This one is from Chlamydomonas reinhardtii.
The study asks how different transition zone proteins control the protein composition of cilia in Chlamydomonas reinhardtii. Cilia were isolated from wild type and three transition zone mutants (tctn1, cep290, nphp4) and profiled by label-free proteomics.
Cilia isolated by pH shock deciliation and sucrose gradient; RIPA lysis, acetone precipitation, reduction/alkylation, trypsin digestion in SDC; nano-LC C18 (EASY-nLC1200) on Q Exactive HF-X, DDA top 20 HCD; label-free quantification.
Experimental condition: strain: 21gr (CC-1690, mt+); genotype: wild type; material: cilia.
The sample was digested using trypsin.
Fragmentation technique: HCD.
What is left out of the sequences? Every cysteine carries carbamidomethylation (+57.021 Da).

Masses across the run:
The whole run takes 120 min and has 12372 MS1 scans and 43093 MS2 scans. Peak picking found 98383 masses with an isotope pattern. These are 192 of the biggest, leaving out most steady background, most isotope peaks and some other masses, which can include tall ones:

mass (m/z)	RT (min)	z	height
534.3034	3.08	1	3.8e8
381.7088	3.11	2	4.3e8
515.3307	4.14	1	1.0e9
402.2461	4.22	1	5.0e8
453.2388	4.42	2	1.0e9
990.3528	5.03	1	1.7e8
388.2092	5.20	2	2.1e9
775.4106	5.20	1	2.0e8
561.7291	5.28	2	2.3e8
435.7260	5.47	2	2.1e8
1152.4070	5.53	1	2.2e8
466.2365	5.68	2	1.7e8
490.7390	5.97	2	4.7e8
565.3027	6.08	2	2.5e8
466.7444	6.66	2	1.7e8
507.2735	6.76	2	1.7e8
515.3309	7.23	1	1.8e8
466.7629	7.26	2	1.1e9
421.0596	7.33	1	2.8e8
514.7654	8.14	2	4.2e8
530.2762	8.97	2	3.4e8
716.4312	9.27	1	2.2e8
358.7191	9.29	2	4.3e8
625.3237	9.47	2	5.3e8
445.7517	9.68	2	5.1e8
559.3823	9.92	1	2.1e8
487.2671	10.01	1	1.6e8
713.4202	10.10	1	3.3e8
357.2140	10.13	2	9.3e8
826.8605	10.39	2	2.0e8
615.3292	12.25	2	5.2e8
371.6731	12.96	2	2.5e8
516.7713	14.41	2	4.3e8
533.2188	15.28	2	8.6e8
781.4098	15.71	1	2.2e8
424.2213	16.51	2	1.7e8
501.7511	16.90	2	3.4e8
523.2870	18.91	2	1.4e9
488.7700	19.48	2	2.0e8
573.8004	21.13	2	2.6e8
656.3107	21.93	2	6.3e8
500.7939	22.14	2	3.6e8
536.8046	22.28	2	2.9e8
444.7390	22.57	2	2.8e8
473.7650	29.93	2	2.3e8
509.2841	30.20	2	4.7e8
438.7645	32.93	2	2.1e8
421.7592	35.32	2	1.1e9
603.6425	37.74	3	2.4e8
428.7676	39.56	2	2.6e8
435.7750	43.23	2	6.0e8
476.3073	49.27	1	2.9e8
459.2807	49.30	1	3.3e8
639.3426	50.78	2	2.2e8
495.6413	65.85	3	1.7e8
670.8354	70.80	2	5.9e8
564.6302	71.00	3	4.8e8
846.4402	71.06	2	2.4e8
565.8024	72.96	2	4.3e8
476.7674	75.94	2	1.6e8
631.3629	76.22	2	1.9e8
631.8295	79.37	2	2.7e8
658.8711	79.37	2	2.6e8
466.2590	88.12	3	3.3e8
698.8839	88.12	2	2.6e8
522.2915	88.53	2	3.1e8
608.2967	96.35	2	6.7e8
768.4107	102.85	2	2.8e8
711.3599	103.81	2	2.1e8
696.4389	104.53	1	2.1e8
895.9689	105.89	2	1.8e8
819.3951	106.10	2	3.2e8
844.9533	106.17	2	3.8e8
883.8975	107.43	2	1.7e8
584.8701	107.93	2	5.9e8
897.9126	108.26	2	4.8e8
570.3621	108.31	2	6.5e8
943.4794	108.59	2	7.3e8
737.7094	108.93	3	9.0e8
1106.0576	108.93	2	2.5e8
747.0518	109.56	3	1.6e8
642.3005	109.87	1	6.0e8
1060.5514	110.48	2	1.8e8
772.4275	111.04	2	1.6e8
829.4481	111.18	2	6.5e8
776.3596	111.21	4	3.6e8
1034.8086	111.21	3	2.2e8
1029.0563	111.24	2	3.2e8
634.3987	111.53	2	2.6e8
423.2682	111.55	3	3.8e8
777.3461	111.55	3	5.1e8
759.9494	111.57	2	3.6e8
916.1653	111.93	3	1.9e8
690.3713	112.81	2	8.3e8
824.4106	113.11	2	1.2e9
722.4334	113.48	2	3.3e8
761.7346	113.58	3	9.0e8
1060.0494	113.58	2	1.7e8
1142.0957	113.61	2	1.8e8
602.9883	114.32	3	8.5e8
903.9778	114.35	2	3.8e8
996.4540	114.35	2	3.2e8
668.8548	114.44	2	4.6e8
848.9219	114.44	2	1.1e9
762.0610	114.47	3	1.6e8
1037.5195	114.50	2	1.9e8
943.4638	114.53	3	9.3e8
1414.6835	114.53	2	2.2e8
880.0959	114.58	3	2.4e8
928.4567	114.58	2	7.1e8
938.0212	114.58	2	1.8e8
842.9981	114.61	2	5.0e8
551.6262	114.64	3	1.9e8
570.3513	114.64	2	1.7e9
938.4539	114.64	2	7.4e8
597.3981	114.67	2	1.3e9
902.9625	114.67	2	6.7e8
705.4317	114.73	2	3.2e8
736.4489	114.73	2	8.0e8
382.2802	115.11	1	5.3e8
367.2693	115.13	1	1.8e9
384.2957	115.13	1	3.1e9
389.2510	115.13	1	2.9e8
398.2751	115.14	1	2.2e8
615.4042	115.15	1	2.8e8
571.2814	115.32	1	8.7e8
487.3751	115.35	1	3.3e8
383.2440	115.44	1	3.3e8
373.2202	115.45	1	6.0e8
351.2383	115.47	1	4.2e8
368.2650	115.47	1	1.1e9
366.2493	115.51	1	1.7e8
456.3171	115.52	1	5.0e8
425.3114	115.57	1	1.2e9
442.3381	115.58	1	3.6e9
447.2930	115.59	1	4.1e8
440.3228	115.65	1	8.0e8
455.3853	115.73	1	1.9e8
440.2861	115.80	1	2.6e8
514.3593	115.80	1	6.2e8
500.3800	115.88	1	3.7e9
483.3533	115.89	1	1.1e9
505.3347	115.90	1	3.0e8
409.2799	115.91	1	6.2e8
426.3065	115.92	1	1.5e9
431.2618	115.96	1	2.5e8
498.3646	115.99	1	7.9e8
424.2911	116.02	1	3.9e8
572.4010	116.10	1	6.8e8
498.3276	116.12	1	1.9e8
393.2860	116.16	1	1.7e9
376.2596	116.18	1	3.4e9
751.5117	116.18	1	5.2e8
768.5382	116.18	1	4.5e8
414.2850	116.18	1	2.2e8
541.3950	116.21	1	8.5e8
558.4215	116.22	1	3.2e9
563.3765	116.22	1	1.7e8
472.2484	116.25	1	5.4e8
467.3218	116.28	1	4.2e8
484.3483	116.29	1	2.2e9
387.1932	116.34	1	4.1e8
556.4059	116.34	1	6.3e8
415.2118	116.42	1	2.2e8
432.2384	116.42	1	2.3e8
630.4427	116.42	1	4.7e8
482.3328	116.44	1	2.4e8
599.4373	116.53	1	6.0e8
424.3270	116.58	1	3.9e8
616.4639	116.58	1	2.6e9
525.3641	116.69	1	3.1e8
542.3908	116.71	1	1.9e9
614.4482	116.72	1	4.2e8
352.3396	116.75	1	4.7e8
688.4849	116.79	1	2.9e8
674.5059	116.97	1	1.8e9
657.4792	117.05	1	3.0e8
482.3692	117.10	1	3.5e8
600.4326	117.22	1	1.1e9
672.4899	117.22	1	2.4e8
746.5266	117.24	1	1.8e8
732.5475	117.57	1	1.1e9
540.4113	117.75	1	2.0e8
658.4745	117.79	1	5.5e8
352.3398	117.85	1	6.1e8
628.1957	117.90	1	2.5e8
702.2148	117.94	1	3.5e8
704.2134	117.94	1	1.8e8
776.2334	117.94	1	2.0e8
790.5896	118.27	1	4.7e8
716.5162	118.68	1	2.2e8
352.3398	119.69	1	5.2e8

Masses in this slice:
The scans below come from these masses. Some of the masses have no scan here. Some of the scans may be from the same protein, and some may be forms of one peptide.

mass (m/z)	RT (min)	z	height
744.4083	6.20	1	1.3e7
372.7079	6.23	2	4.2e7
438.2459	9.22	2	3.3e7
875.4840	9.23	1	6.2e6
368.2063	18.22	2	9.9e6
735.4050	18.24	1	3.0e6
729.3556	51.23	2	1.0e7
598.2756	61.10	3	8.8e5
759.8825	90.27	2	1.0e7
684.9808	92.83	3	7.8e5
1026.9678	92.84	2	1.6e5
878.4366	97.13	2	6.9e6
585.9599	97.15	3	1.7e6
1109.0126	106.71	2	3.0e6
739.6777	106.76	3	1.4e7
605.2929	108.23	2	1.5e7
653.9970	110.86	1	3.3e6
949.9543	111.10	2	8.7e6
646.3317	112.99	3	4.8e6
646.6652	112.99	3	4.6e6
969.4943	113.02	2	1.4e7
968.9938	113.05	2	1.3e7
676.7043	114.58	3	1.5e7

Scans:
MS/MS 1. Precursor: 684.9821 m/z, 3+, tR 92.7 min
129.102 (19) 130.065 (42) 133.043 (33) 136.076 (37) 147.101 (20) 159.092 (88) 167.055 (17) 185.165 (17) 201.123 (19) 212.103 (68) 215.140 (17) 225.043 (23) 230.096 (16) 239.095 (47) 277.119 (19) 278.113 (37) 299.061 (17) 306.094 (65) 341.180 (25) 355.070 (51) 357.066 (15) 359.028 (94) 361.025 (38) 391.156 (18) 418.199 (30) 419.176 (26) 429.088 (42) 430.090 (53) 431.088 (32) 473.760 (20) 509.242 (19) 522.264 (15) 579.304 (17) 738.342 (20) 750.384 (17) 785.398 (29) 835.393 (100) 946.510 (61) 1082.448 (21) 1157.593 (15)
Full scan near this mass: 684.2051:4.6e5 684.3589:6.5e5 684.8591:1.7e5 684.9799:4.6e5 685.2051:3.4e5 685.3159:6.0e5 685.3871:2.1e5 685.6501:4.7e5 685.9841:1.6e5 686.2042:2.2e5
What each peak is: y4 (522.264), y6 (738.342), y7 (835.393), y7²⁺ (418.199), y9 (1082.448), b7 (785.398), C(cam) immonium (133.043), Y immonium (136.076), W immonium (159.092)
Matches:
1. KQGEGWVWSCPSESRPY - 0.90
Protein: Dynein alpha chain, flagellar outer arm (ODA11, Q39610)

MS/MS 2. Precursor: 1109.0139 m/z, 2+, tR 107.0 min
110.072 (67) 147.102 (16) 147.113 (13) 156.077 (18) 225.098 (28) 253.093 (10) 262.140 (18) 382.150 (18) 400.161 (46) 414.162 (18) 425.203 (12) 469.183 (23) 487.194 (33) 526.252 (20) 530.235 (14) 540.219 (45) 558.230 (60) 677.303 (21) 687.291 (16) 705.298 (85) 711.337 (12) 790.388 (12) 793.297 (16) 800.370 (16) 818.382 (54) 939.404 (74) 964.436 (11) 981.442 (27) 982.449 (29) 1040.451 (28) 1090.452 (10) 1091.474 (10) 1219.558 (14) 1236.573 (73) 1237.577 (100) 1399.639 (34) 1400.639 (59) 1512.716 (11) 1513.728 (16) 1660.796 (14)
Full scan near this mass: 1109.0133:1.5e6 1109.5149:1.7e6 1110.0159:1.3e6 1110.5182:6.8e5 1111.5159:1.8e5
What each peak is: y1 (147.113), y2 (262.140), y3 (425.203), y4 (526.252), y8 (939.404), y9 (1040.451), y11 (1236.573), y12 (1399.639), y13 (1512.716), b3 (400.161), b4 (487.194), b5 (558.230), b6 (705.298), b7 (818.382), b8 (981.442), b3-H2O (382.150), b4-H2O (469.183), b5-H2O (540.219), b6-H2O (687.291), b7-H2O (800.370), a5 (530.235), a6 (677.303), a7 (790.388), int(HS) (225.098), int(DH) (253.093), int(PNSD) (414.162), H immonium (110.072), b8 iso1 (982.449), y11 iso1 (1237.577), y13 iso1 (1513.728)
Matches:
1. FDHSAFIYPVTPNSDTYDK - 0.99
Protein: Dynein alpha chain, flagellar outer arm (ODA11, Q39610)

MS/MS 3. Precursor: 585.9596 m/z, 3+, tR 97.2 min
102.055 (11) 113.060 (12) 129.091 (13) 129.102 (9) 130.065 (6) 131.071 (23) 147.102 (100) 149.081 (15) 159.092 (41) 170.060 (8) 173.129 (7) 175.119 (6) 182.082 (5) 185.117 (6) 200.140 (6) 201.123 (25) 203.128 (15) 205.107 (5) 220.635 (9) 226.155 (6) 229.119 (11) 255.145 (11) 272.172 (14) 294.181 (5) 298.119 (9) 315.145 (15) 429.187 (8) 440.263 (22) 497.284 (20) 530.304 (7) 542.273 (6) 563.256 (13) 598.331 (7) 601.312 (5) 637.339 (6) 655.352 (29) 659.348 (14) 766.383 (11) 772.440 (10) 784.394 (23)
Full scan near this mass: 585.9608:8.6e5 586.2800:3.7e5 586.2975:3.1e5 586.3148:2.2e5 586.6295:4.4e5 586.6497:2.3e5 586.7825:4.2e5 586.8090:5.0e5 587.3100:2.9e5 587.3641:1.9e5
What each peak is: y1 (175.119), y2 (272.172), y4 (440.263), y4²⁺ (220.635), y5 (497.284), y6 (598.331), y7 (655.352), y8 (784.394), b2 (315.145), b3 (429.187), b4 (542.273), y2-NH3 (255.145), y7-H2O (637.339), y8-H2O (766.383), b2-NH3 (298.119), int(SI-CO) (173.129), int(SI) (201.123), E immonium (102.055), W immonium (159.092)
Matches:
1. WQNITESIEGTGPAPR - 0.99
Protein: Dynein alpha chain, flagellar outer arm (ODA11, Q39610)

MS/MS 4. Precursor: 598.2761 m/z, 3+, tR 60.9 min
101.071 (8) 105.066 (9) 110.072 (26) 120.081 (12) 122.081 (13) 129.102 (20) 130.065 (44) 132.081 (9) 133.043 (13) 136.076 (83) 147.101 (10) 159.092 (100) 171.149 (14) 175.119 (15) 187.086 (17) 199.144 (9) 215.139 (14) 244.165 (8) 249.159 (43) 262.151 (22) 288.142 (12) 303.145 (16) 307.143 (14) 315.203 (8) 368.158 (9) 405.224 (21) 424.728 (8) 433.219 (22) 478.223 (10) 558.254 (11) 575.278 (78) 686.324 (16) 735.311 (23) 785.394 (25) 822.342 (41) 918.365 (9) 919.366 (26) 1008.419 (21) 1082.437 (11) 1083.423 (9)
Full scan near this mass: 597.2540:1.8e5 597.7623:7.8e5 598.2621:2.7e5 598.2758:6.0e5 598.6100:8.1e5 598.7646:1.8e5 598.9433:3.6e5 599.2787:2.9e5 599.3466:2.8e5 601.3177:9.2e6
Relative to scan 1, this peptide measures about 260.12 Da lighter. The peaks in common include scan 1's b7. Shifted by that mass, divided by the ion's charge: that scan's y4 to 262.151 (y2 here), y6 to 478.223 (y4 here), y7 to 575.278 (y5 here), y7²⁺ to 288.142 (y5²⁺ here), y9 to 822.342 (y7 here).
What each peak is: y1 (175.119), y2 (262.151), y4 (478.223), y5 (575.278), y5²⁺ (288.142), y6 (735.311), y6²⁺ (368.158), y7 (822.342), y8 (1008.419), b6 (686.324), b7 (785.394), y5-NH3 (558.254), Q immonium (101.071), C(cam) immonium (133.043), W immonium (159.092)
Matches:
1. KQGEGWVWSCPSESR - 0.99
Protein: Dynein alpha chain, flagellar outer arm (ODA11, Q39610)

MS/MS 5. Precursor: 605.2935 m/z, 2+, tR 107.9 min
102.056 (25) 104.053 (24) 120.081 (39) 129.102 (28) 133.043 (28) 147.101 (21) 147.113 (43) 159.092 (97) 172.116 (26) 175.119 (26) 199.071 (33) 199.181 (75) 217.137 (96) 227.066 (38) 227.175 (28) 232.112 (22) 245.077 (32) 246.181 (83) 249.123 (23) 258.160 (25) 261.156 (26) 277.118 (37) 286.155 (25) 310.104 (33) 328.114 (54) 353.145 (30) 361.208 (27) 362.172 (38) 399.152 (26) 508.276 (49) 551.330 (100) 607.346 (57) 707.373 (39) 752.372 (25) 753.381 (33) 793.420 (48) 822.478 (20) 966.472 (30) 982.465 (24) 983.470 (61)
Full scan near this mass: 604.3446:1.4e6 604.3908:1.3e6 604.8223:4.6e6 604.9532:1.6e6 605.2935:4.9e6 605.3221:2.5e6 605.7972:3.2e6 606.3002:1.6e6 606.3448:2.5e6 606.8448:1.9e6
What each peak is: y1 (147.113), y2 (246.181), y3 (361.208), y4 (508.276), y5 (607.346), y6 (793.420), b2 (245.077), y1-H2O (129.102), b2-H2O (227.066), b3-H2O (328.114), b4-H2O (399.152), a1 (102.056), int(VFD) (362.172), F immonium (120.081), W immonium (159.092)
Matches:
1. EDTAWVFDVK - 0.99
Protein: Dynein alpha chain, flagellar outer arm (ODA11, Q39610)

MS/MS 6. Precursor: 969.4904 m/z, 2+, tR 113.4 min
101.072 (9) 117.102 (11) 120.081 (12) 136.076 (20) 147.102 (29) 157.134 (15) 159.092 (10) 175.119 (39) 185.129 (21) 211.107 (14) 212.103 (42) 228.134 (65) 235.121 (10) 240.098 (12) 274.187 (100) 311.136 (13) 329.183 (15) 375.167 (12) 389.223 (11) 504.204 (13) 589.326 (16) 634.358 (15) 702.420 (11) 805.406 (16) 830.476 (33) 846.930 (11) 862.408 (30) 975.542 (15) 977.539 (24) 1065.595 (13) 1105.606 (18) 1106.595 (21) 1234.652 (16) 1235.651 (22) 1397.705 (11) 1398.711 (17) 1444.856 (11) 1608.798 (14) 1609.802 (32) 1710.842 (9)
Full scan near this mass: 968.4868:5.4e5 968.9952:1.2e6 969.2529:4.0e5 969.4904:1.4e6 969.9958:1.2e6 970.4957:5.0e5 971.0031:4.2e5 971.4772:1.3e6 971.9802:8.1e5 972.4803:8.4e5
What each peak is: y1 (175.119), y2 (274.187), y5 (589.326), y6 (702.420), y8 (830.476), y9 (977.539), y10 (1105.606), y11 (1234.652), y12 (1397.705), y14 (1609.802), y14²⁺ (805.406), y15 (1710.842), b2 (228.134), b3 (329.183), y15-H2O²⁺ (846.930), b2-NH3 (211.107), int(AL-CO) (157.134), int(AL) (185.129), int(FGAL) (389.223), Q immonium (101.072), F immonium (120.081), Y immonium (136.076), y11 iso1 (1235.651), y12 iso1 (1398.711)
Matches:
1. VQTPN(deam)YEQFGALTVDVR - 0.90
Protein: Dynein alpha chain, flagellar outer arm (ODA11, Q39610)

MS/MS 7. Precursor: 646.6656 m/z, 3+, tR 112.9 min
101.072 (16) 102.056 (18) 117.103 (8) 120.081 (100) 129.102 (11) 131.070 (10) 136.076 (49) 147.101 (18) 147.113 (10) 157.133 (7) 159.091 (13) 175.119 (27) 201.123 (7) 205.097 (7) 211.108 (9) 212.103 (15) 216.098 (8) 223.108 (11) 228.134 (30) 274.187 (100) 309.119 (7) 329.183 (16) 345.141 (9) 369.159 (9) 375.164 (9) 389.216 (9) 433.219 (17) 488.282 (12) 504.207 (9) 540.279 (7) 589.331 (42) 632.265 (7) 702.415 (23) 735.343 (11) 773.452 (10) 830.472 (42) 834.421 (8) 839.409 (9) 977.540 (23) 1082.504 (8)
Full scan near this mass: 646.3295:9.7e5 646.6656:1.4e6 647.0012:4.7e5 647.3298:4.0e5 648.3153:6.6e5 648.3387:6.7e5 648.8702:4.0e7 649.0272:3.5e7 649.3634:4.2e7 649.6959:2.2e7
What each peak is: y1 (175.119), y2 (274.187), y3 (389.216), y4 (488.282), y5 (589.331), y6 (702.415), y7 (773.452), y8 (830.472), y9 (977.540), b2 (228.134), b3 (329.183), b5 (540.279), b2-NH3 (211.108), int(TV) (201.123), int(FG) (205.097), int(PN) (212.103), int(PNY) (375.164), int(PNYE) (504.207), int(PNYEQ) (632.265), Q immonium (101.072), E immonium (102.056), F immonium (120.081), Y immonium (136.076)
Matches:
1. VQTPNYEQFGALTVDVR via the M+1 peak - 0.99
Protein: Dynein alpha chain, flagellar outer arm (ODA11, Q39610)

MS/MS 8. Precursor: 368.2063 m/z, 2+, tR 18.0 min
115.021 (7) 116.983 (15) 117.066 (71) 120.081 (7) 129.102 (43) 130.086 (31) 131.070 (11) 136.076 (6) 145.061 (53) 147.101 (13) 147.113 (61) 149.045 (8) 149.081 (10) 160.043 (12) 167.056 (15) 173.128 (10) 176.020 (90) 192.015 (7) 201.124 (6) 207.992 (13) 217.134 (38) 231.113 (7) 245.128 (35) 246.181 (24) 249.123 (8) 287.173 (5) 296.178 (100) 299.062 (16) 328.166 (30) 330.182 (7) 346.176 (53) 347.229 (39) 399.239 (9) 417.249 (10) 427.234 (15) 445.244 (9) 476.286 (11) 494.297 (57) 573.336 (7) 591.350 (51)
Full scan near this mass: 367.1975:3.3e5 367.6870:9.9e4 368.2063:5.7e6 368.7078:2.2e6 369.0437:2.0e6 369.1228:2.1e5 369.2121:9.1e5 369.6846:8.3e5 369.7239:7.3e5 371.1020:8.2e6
What each peak is: y1 (147.113), y2 (246.181), y3 (347.229), y4 (494.297), y5 (591.350), y5²⁺ (296.178), b2 (145.061), y1-H2O (129.102), y1-NH3 (130.086), y4-H2O (476.286), y5-H2O (573.336), y5-H2O²⁺ (287.173), a2 (117.066), int(TV-CO) (173.128), int(TV) (201.124), int(PF-CO) (217.134), int(FT-H2O) (231.113), int(PF) (245.128), int(FT) (249.123), int(PFT-H2O) (328.166), int(PFT) (346.176), int(PFTV) (445.244), F immonium (120.081)
Matches:
1. GSPFTVK - 0.90
Protein: Dynein alpha chain, flagellar outer arm (ODA11, Q39610)

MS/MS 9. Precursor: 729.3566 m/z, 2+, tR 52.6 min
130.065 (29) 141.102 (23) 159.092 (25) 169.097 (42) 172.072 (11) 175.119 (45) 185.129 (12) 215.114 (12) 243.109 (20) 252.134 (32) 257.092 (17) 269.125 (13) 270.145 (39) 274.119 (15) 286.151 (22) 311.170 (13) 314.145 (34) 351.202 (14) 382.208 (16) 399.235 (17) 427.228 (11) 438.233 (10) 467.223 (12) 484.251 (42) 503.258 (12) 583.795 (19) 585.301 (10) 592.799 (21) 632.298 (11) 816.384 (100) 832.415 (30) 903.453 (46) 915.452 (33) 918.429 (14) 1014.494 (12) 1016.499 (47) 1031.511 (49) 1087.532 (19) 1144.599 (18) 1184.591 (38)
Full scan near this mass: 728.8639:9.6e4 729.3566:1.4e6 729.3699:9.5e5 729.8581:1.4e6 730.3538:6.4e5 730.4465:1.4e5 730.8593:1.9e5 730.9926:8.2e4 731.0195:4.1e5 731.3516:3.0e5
What each peak is: y1 (175.119), y4 (484.251), y5 (585.301), y8 (816.384), y9 (915.452), y10 (1016.499), y11 (1087.532), y12 (1184.591), y12²⁺ (592.799), b2 (274.119), y4-NH3 (467.223), y12-H2O²⁺ (583.795), int(PA-CO) (141.102), int(PA) (169.097), int(PAT-H2O) (252.134), int(PAT) (270.145), W immonium (159.092)
Matches:
1. WSPATVSGSTPPDR - 0.99
Protein: Dynein alpha chain, flagellar outer arm (ODA11, Q39610)

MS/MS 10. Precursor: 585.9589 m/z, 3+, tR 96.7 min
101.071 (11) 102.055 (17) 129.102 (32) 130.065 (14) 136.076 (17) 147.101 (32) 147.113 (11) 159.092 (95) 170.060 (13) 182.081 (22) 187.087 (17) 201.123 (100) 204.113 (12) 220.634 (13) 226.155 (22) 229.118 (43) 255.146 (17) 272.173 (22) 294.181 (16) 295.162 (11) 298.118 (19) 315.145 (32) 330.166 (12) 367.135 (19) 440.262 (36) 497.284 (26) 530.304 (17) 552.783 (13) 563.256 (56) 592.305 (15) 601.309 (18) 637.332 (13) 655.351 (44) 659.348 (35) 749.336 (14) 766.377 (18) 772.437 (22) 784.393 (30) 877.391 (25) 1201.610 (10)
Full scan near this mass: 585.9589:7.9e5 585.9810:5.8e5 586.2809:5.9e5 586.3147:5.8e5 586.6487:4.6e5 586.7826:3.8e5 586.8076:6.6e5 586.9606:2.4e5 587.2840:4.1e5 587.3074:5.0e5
Same precursor as scan 3. Recurring here: scan 3's b2, y2, y4, y4²⁺, y5, y7 and y8.
What each peak is: y2 (272.173), y4 (440.262), y4²⁺ (220.634), y5 (497.284), y7 (655.351), y8 (784.393), b2 (315.145), y2-NH3 (255.146), y8-H2O (766.377), b2-NH3 (298.118), int(ESI) (330.166), Q immonium (101.071), E immonium (102.055), W immonium (159.092)
Matches:
1. WQNITESIEGTGPAPR - 0.90
Protein: Dynein alpha chain, flagellar outer arm (ODA11, Q39610)

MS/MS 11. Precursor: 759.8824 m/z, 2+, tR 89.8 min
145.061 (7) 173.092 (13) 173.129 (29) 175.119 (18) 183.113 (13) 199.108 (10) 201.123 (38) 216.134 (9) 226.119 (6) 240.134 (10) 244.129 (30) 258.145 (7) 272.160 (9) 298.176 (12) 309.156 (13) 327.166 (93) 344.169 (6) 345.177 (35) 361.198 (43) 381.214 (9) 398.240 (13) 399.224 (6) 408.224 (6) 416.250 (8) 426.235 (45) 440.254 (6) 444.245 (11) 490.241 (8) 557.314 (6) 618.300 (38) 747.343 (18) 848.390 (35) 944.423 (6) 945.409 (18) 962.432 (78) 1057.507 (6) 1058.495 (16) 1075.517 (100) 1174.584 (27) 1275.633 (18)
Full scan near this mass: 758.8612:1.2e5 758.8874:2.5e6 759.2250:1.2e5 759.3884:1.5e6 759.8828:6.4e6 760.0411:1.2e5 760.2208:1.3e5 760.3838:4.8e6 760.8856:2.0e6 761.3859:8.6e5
What each peak is: y1 (175.119), y2 (361.198), y3 (490.241), y5 (618.300), y6 (747.343), y7 (848.390), y8 (962.432), y9 (1075.517), y10 (1174.584), y11 (1275.633), b2 (145.061), b3 (244.129), b4 (345.177), b5 (444.245), y2-NH3 (344.169), y8-H2O (944.423), y8-NH3 (945.409), y9-H2O (1057.507), y9-NH3 (1058.495), b3-H2O (226.119), b4-H2O (327.166), b5-H2O (426.235), a3 (216.134), a5 (416.250), int(VT-CO) (173.129), int(VT-H2O) (183.113), int(VT) (201.123), int(GVT-H2O) (240.134), int(GVT) (258.145)
Matches:
1. SGVTVLNTEGAEWR - 0.99
Protein: Dynein alpha chain, flagellar outer arm (ODA11, Q39610)

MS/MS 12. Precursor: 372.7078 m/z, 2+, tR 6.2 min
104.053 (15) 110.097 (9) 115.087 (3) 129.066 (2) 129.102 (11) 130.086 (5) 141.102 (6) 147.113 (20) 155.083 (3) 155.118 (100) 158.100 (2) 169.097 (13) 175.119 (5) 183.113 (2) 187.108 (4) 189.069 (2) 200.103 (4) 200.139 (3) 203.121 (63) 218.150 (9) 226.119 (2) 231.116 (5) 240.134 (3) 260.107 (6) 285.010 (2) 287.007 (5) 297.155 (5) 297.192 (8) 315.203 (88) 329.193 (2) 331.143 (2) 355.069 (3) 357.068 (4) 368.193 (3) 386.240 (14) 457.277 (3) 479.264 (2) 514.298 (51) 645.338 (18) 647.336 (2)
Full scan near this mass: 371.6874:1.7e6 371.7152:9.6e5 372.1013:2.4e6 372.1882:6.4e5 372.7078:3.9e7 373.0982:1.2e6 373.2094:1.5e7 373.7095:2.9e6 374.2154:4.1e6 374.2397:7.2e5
What each peak is: y1 (147.113), y2 (218.150), y3 (315.203), y4 (386.240), y5 (457.277), y6 (514.298), y7 (645.338), b2 (231.116), y1-H2O (129.102), y1-NH3 (130.086), y2-H2O (200.139), y3-H2O (297.192), a2 (203.121), int(GA) (129.066), int(AP-CO) (141.102), int(AP) (169.097), int(MG) (189.069), int(GAA) (200.103), int(AAP) (240.134), int(MGA) (260.107), int(GAAP) (297.155), int(MGAA) (331.143), M immonium (104.053)
Matches:
1. VMGAAPAK - 0.99
Protein: Dynein alpha chain, flagellar outer arm (ODA11, Q39610)

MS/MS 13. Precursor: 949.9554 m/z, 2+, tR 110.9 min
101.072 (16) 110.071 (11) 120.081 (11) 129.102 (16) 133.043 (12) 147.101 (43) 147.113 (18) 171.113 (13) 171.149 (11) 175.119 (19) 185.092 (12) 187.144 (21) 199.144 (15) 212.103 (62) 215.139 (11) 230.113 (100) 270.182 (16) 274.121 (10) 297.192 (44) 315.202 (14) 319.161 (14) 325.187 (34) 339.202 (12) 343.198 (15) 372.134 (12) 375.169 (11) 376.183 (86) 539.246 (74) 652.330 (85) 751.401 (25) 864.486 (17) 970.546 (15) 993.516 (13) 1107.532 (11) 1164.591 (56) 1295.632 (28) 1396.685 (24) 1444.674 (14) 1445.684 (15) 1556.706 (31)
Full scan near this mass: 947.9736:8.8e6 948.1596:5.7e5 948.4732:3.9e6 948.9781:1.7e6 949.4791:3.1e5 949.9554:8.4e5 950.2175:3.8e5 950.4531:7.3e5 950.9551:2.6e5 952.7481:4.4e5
What each peak is: y1 (147.113), y3 (319.161), y4 (376.183), y5 (539.246), y6 (652.330), y7 (751.401), y8 (864.486), y11 (1164.591), y12 (1295.632), y13 (1396.685), y14 (1556.706), b3 (230.113), b4 (343.198), y1-H2O (129.102), b3-H2O (212.103), b4-H2O (325.187), a2 (101.072), a4 (315.202), int(TI-CO) (187.144), int(TI) (215.139), int(IC) (274.121), int(TIC) (375.169), C(cam) immonium (133.043)
Matches:
1. GATICTMGNELVLYGGDK - 0.99
Protein: Dynein alpha chain, flagellar outer arm (ODA11, Q39610)

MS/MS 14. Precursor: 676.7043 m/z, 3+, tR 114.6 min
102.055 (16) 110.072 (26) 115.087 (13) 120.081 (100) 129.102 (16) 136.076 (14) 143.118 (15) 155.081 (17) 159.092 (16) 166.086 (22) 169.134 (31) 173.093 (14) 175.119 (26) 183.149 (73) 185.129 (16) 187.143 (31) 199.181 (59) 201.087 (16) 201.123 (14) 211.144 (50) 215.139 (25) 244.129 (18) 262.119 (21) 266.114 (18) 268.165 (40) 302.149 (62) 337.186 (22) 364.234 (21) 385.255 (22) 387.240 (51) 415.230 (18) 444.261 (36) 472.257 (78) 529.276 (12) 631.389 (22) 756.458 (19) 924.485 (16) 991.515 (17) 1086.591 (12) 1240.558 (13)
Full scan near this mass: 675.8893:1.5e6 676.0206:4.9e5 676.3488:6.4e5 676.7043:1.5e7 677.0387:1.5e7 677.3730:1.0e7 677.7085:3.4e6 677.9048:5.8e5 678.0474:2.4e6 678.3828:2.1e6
What each peak is: y1 (175.119), y3 (385.255), y5 (631.389), y9 (991.515), b3 (364.234), b8 (924.485), y10-H2O (1086.591), a2 (199.181), E immonium (102.055), H immonium (110.072), F immonium (120.081)
Matches:
1. LIHVAFNELGTSDFVPIR - 0.85
Protein: Dynein alpha chain, flagellar outer arm (ODA11, Q39610)

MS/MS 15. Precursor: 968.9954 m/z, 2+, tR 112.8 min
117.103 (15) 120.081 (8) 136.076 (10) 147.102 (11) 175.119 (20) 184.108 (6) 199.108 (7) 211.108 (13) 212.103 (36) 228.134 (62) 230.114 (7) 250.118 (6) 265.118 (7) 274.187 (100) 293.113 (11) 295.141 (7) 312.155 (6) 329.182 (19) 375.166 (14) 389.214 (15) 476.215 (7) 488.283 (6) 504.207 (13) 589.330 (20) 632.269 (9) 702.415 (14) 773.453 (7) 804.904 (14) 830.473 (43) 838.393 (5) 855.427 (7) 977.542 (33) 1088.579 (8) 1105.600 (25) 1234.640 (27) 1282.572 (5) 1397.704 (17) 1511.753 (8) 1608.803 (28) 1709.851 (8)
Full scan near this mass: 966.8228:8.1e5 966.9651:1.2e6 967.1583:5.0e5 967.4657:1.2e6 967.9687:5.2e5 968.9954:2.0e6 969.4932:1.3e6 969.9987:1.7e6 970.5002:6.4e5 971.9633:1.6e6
Compared with scan 6, this peptide measures about 0.99 Da lighter. The peaks in common include that scan's y2, y5, y6, y8, y9, y10, y11 and y12. Shifted by that mass, divided by the ion's charge: scan 6's y14 to 1608.803, y14²⁺ to 804.904, y15 to 1709.851.
What each peak is: y1 (175.119), y2 (274.187), y3 (389.214), y4 (488.283), y5 (589.330), y6 (702.415), y7 (773.453), y8 (830.473), y9 (977.542), y10 (1105.600), y11 (1234.640), y12 (1397.704), y13 (1511.753), y14 (1608.803), y14²⁺ (804.904), y15 (1709.851), y15²⁺ (855.427), b2 (228.134), b3 (329.182), y10-NH3 (1088.579), b2-NH3 (211.108), b3-NH3 (312.155), int(PN-CO) (184.108), int(TP) (199.108), int(PN) (212.103), int(QT) (230.114), int(YE-CO) (265.118), int(YE) (293.113), int(PNY) (375.166), int(TPNY) (476.215), int(PNYE) (504.207), int(PNYEQ) (632.269), F immonium (120.081), Y immonium (136.076)
Matches:
1. VQTPNYEQFGALTVDVR - 0.99
Protein: Dynein alpha chain, flagellar outer arm (ODA11, Q39610)

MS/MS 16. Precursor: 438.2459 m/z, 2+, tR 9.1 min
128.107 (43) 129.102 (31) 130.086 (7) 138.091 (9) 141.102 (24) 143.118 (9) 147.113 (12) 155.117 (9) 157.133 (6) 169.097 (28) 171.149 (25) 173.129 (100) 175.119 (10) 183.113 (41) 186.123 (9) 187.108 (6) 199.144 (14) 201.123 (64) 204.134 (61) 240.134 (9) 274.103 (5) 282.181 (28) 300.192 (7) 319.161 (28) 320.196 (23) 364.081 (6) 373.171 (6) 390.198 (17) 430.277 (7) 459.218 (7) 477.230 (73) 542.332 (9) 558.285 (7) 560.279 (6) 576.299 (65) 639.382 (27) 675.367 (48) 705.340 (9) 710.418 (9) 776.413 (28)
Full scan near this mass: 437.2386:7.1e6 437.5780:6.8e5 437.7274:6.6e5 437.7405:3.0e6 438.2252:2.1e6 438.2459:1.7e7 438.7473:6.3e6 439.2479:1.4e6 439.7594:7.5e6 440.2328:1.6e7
What each peak is: y1 (147.113), y2 (204.134), y3 (319.161), y4 (390.198), y5 (477.230), y6 (576.299), y7 (675.367), y8 (776.413), b2 (201.123), b3 (300.192), y1-H2O (129.102), y1-NH3 (130.086), y2-H2O (186.123), y2-NH3 (187.108), y4-NH3 (373.171), y5-H2O (459.218), y6-H2O (558.285), b2-H2O (183.113), b3-H2O (282.181), a2 (173.129), int(VV-CO) (171.149), int(VV) (199.144), int(SAD) (274.103)
Matches:
1. VTVVSADGK - 0.99
Protein: Dynein alpha chain, flagellar outer arm (ODA11, Q39610)

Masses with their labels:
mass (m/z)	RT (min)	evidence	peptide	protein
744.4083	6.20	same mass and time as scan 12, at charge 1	VMGAAPAK	ODA11
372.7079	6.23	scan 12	VMGAAPAK	ODA11
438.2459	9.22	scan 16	VTVVSADGK	ODA11
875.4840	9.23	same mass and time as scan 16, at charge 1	VTVVSADGK	ODA11
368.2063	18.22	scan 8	GSPFTVK	ODA11
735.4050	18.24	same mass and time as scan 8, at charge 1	GSPFTVK	ODA11
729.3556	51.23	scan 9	WSPATVSGSTPPDR	ODA11
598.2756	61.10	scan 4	KQGEGWVWSCPSESR	ODA11
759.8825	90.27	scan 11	SGVTVLNTEGAEWR	ODA11
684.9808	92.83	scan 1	KQGEGWVWSCPSESRPY	ODA11
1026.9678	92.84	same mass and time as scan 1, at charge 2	KQGEGWVWSCPSESRPY	ODA11
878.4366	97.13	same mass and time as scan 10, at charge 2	WQNITESIEGTGPAPR	ODA11
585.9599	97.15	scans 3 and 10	WQNITESIEGTGPAPR	ODA11
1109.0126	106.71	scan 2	FDHSAFIYPVTPNSDTYDK	ODA11
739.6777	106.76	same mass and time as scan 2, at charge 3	FDHSAFIYPVTPNSDTYDK	ODA11
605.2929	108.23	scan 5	EDTAWVFDVK	ODA11
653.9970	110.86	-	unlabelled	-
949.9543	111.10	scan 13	GATICTMGNELVLYGGDK	ODA11
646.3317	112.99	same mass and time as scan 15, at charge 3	VQTPNYEQFGALTVDVR	ODA11
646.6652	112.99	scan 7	VQTPNYEQFGALTVDVR via the M+1 peak	ODA11
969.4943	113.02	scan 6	VQTPN(deam)YEQFGALTVDVR	ODA11
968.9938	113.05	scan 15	VQTPNYEQFGALTVDVR	ODA11
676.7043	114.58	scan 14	LIHVAFNELGTSDFVPIR	ODA11

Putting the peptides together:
- Scans 1, 2, 3, 4, 5, 6, 7, 8, 9, 10, 11, 12, 13, 14, 15 and 16: 13 peptides of Dynein alpha chain, flagellar outer arm (ODA11, Q39610). These scans cover residues 165-199, 295-304, 391-407, 473-481, 509-533, 543-550, 553-598 and 633-649 of its 4499 residues.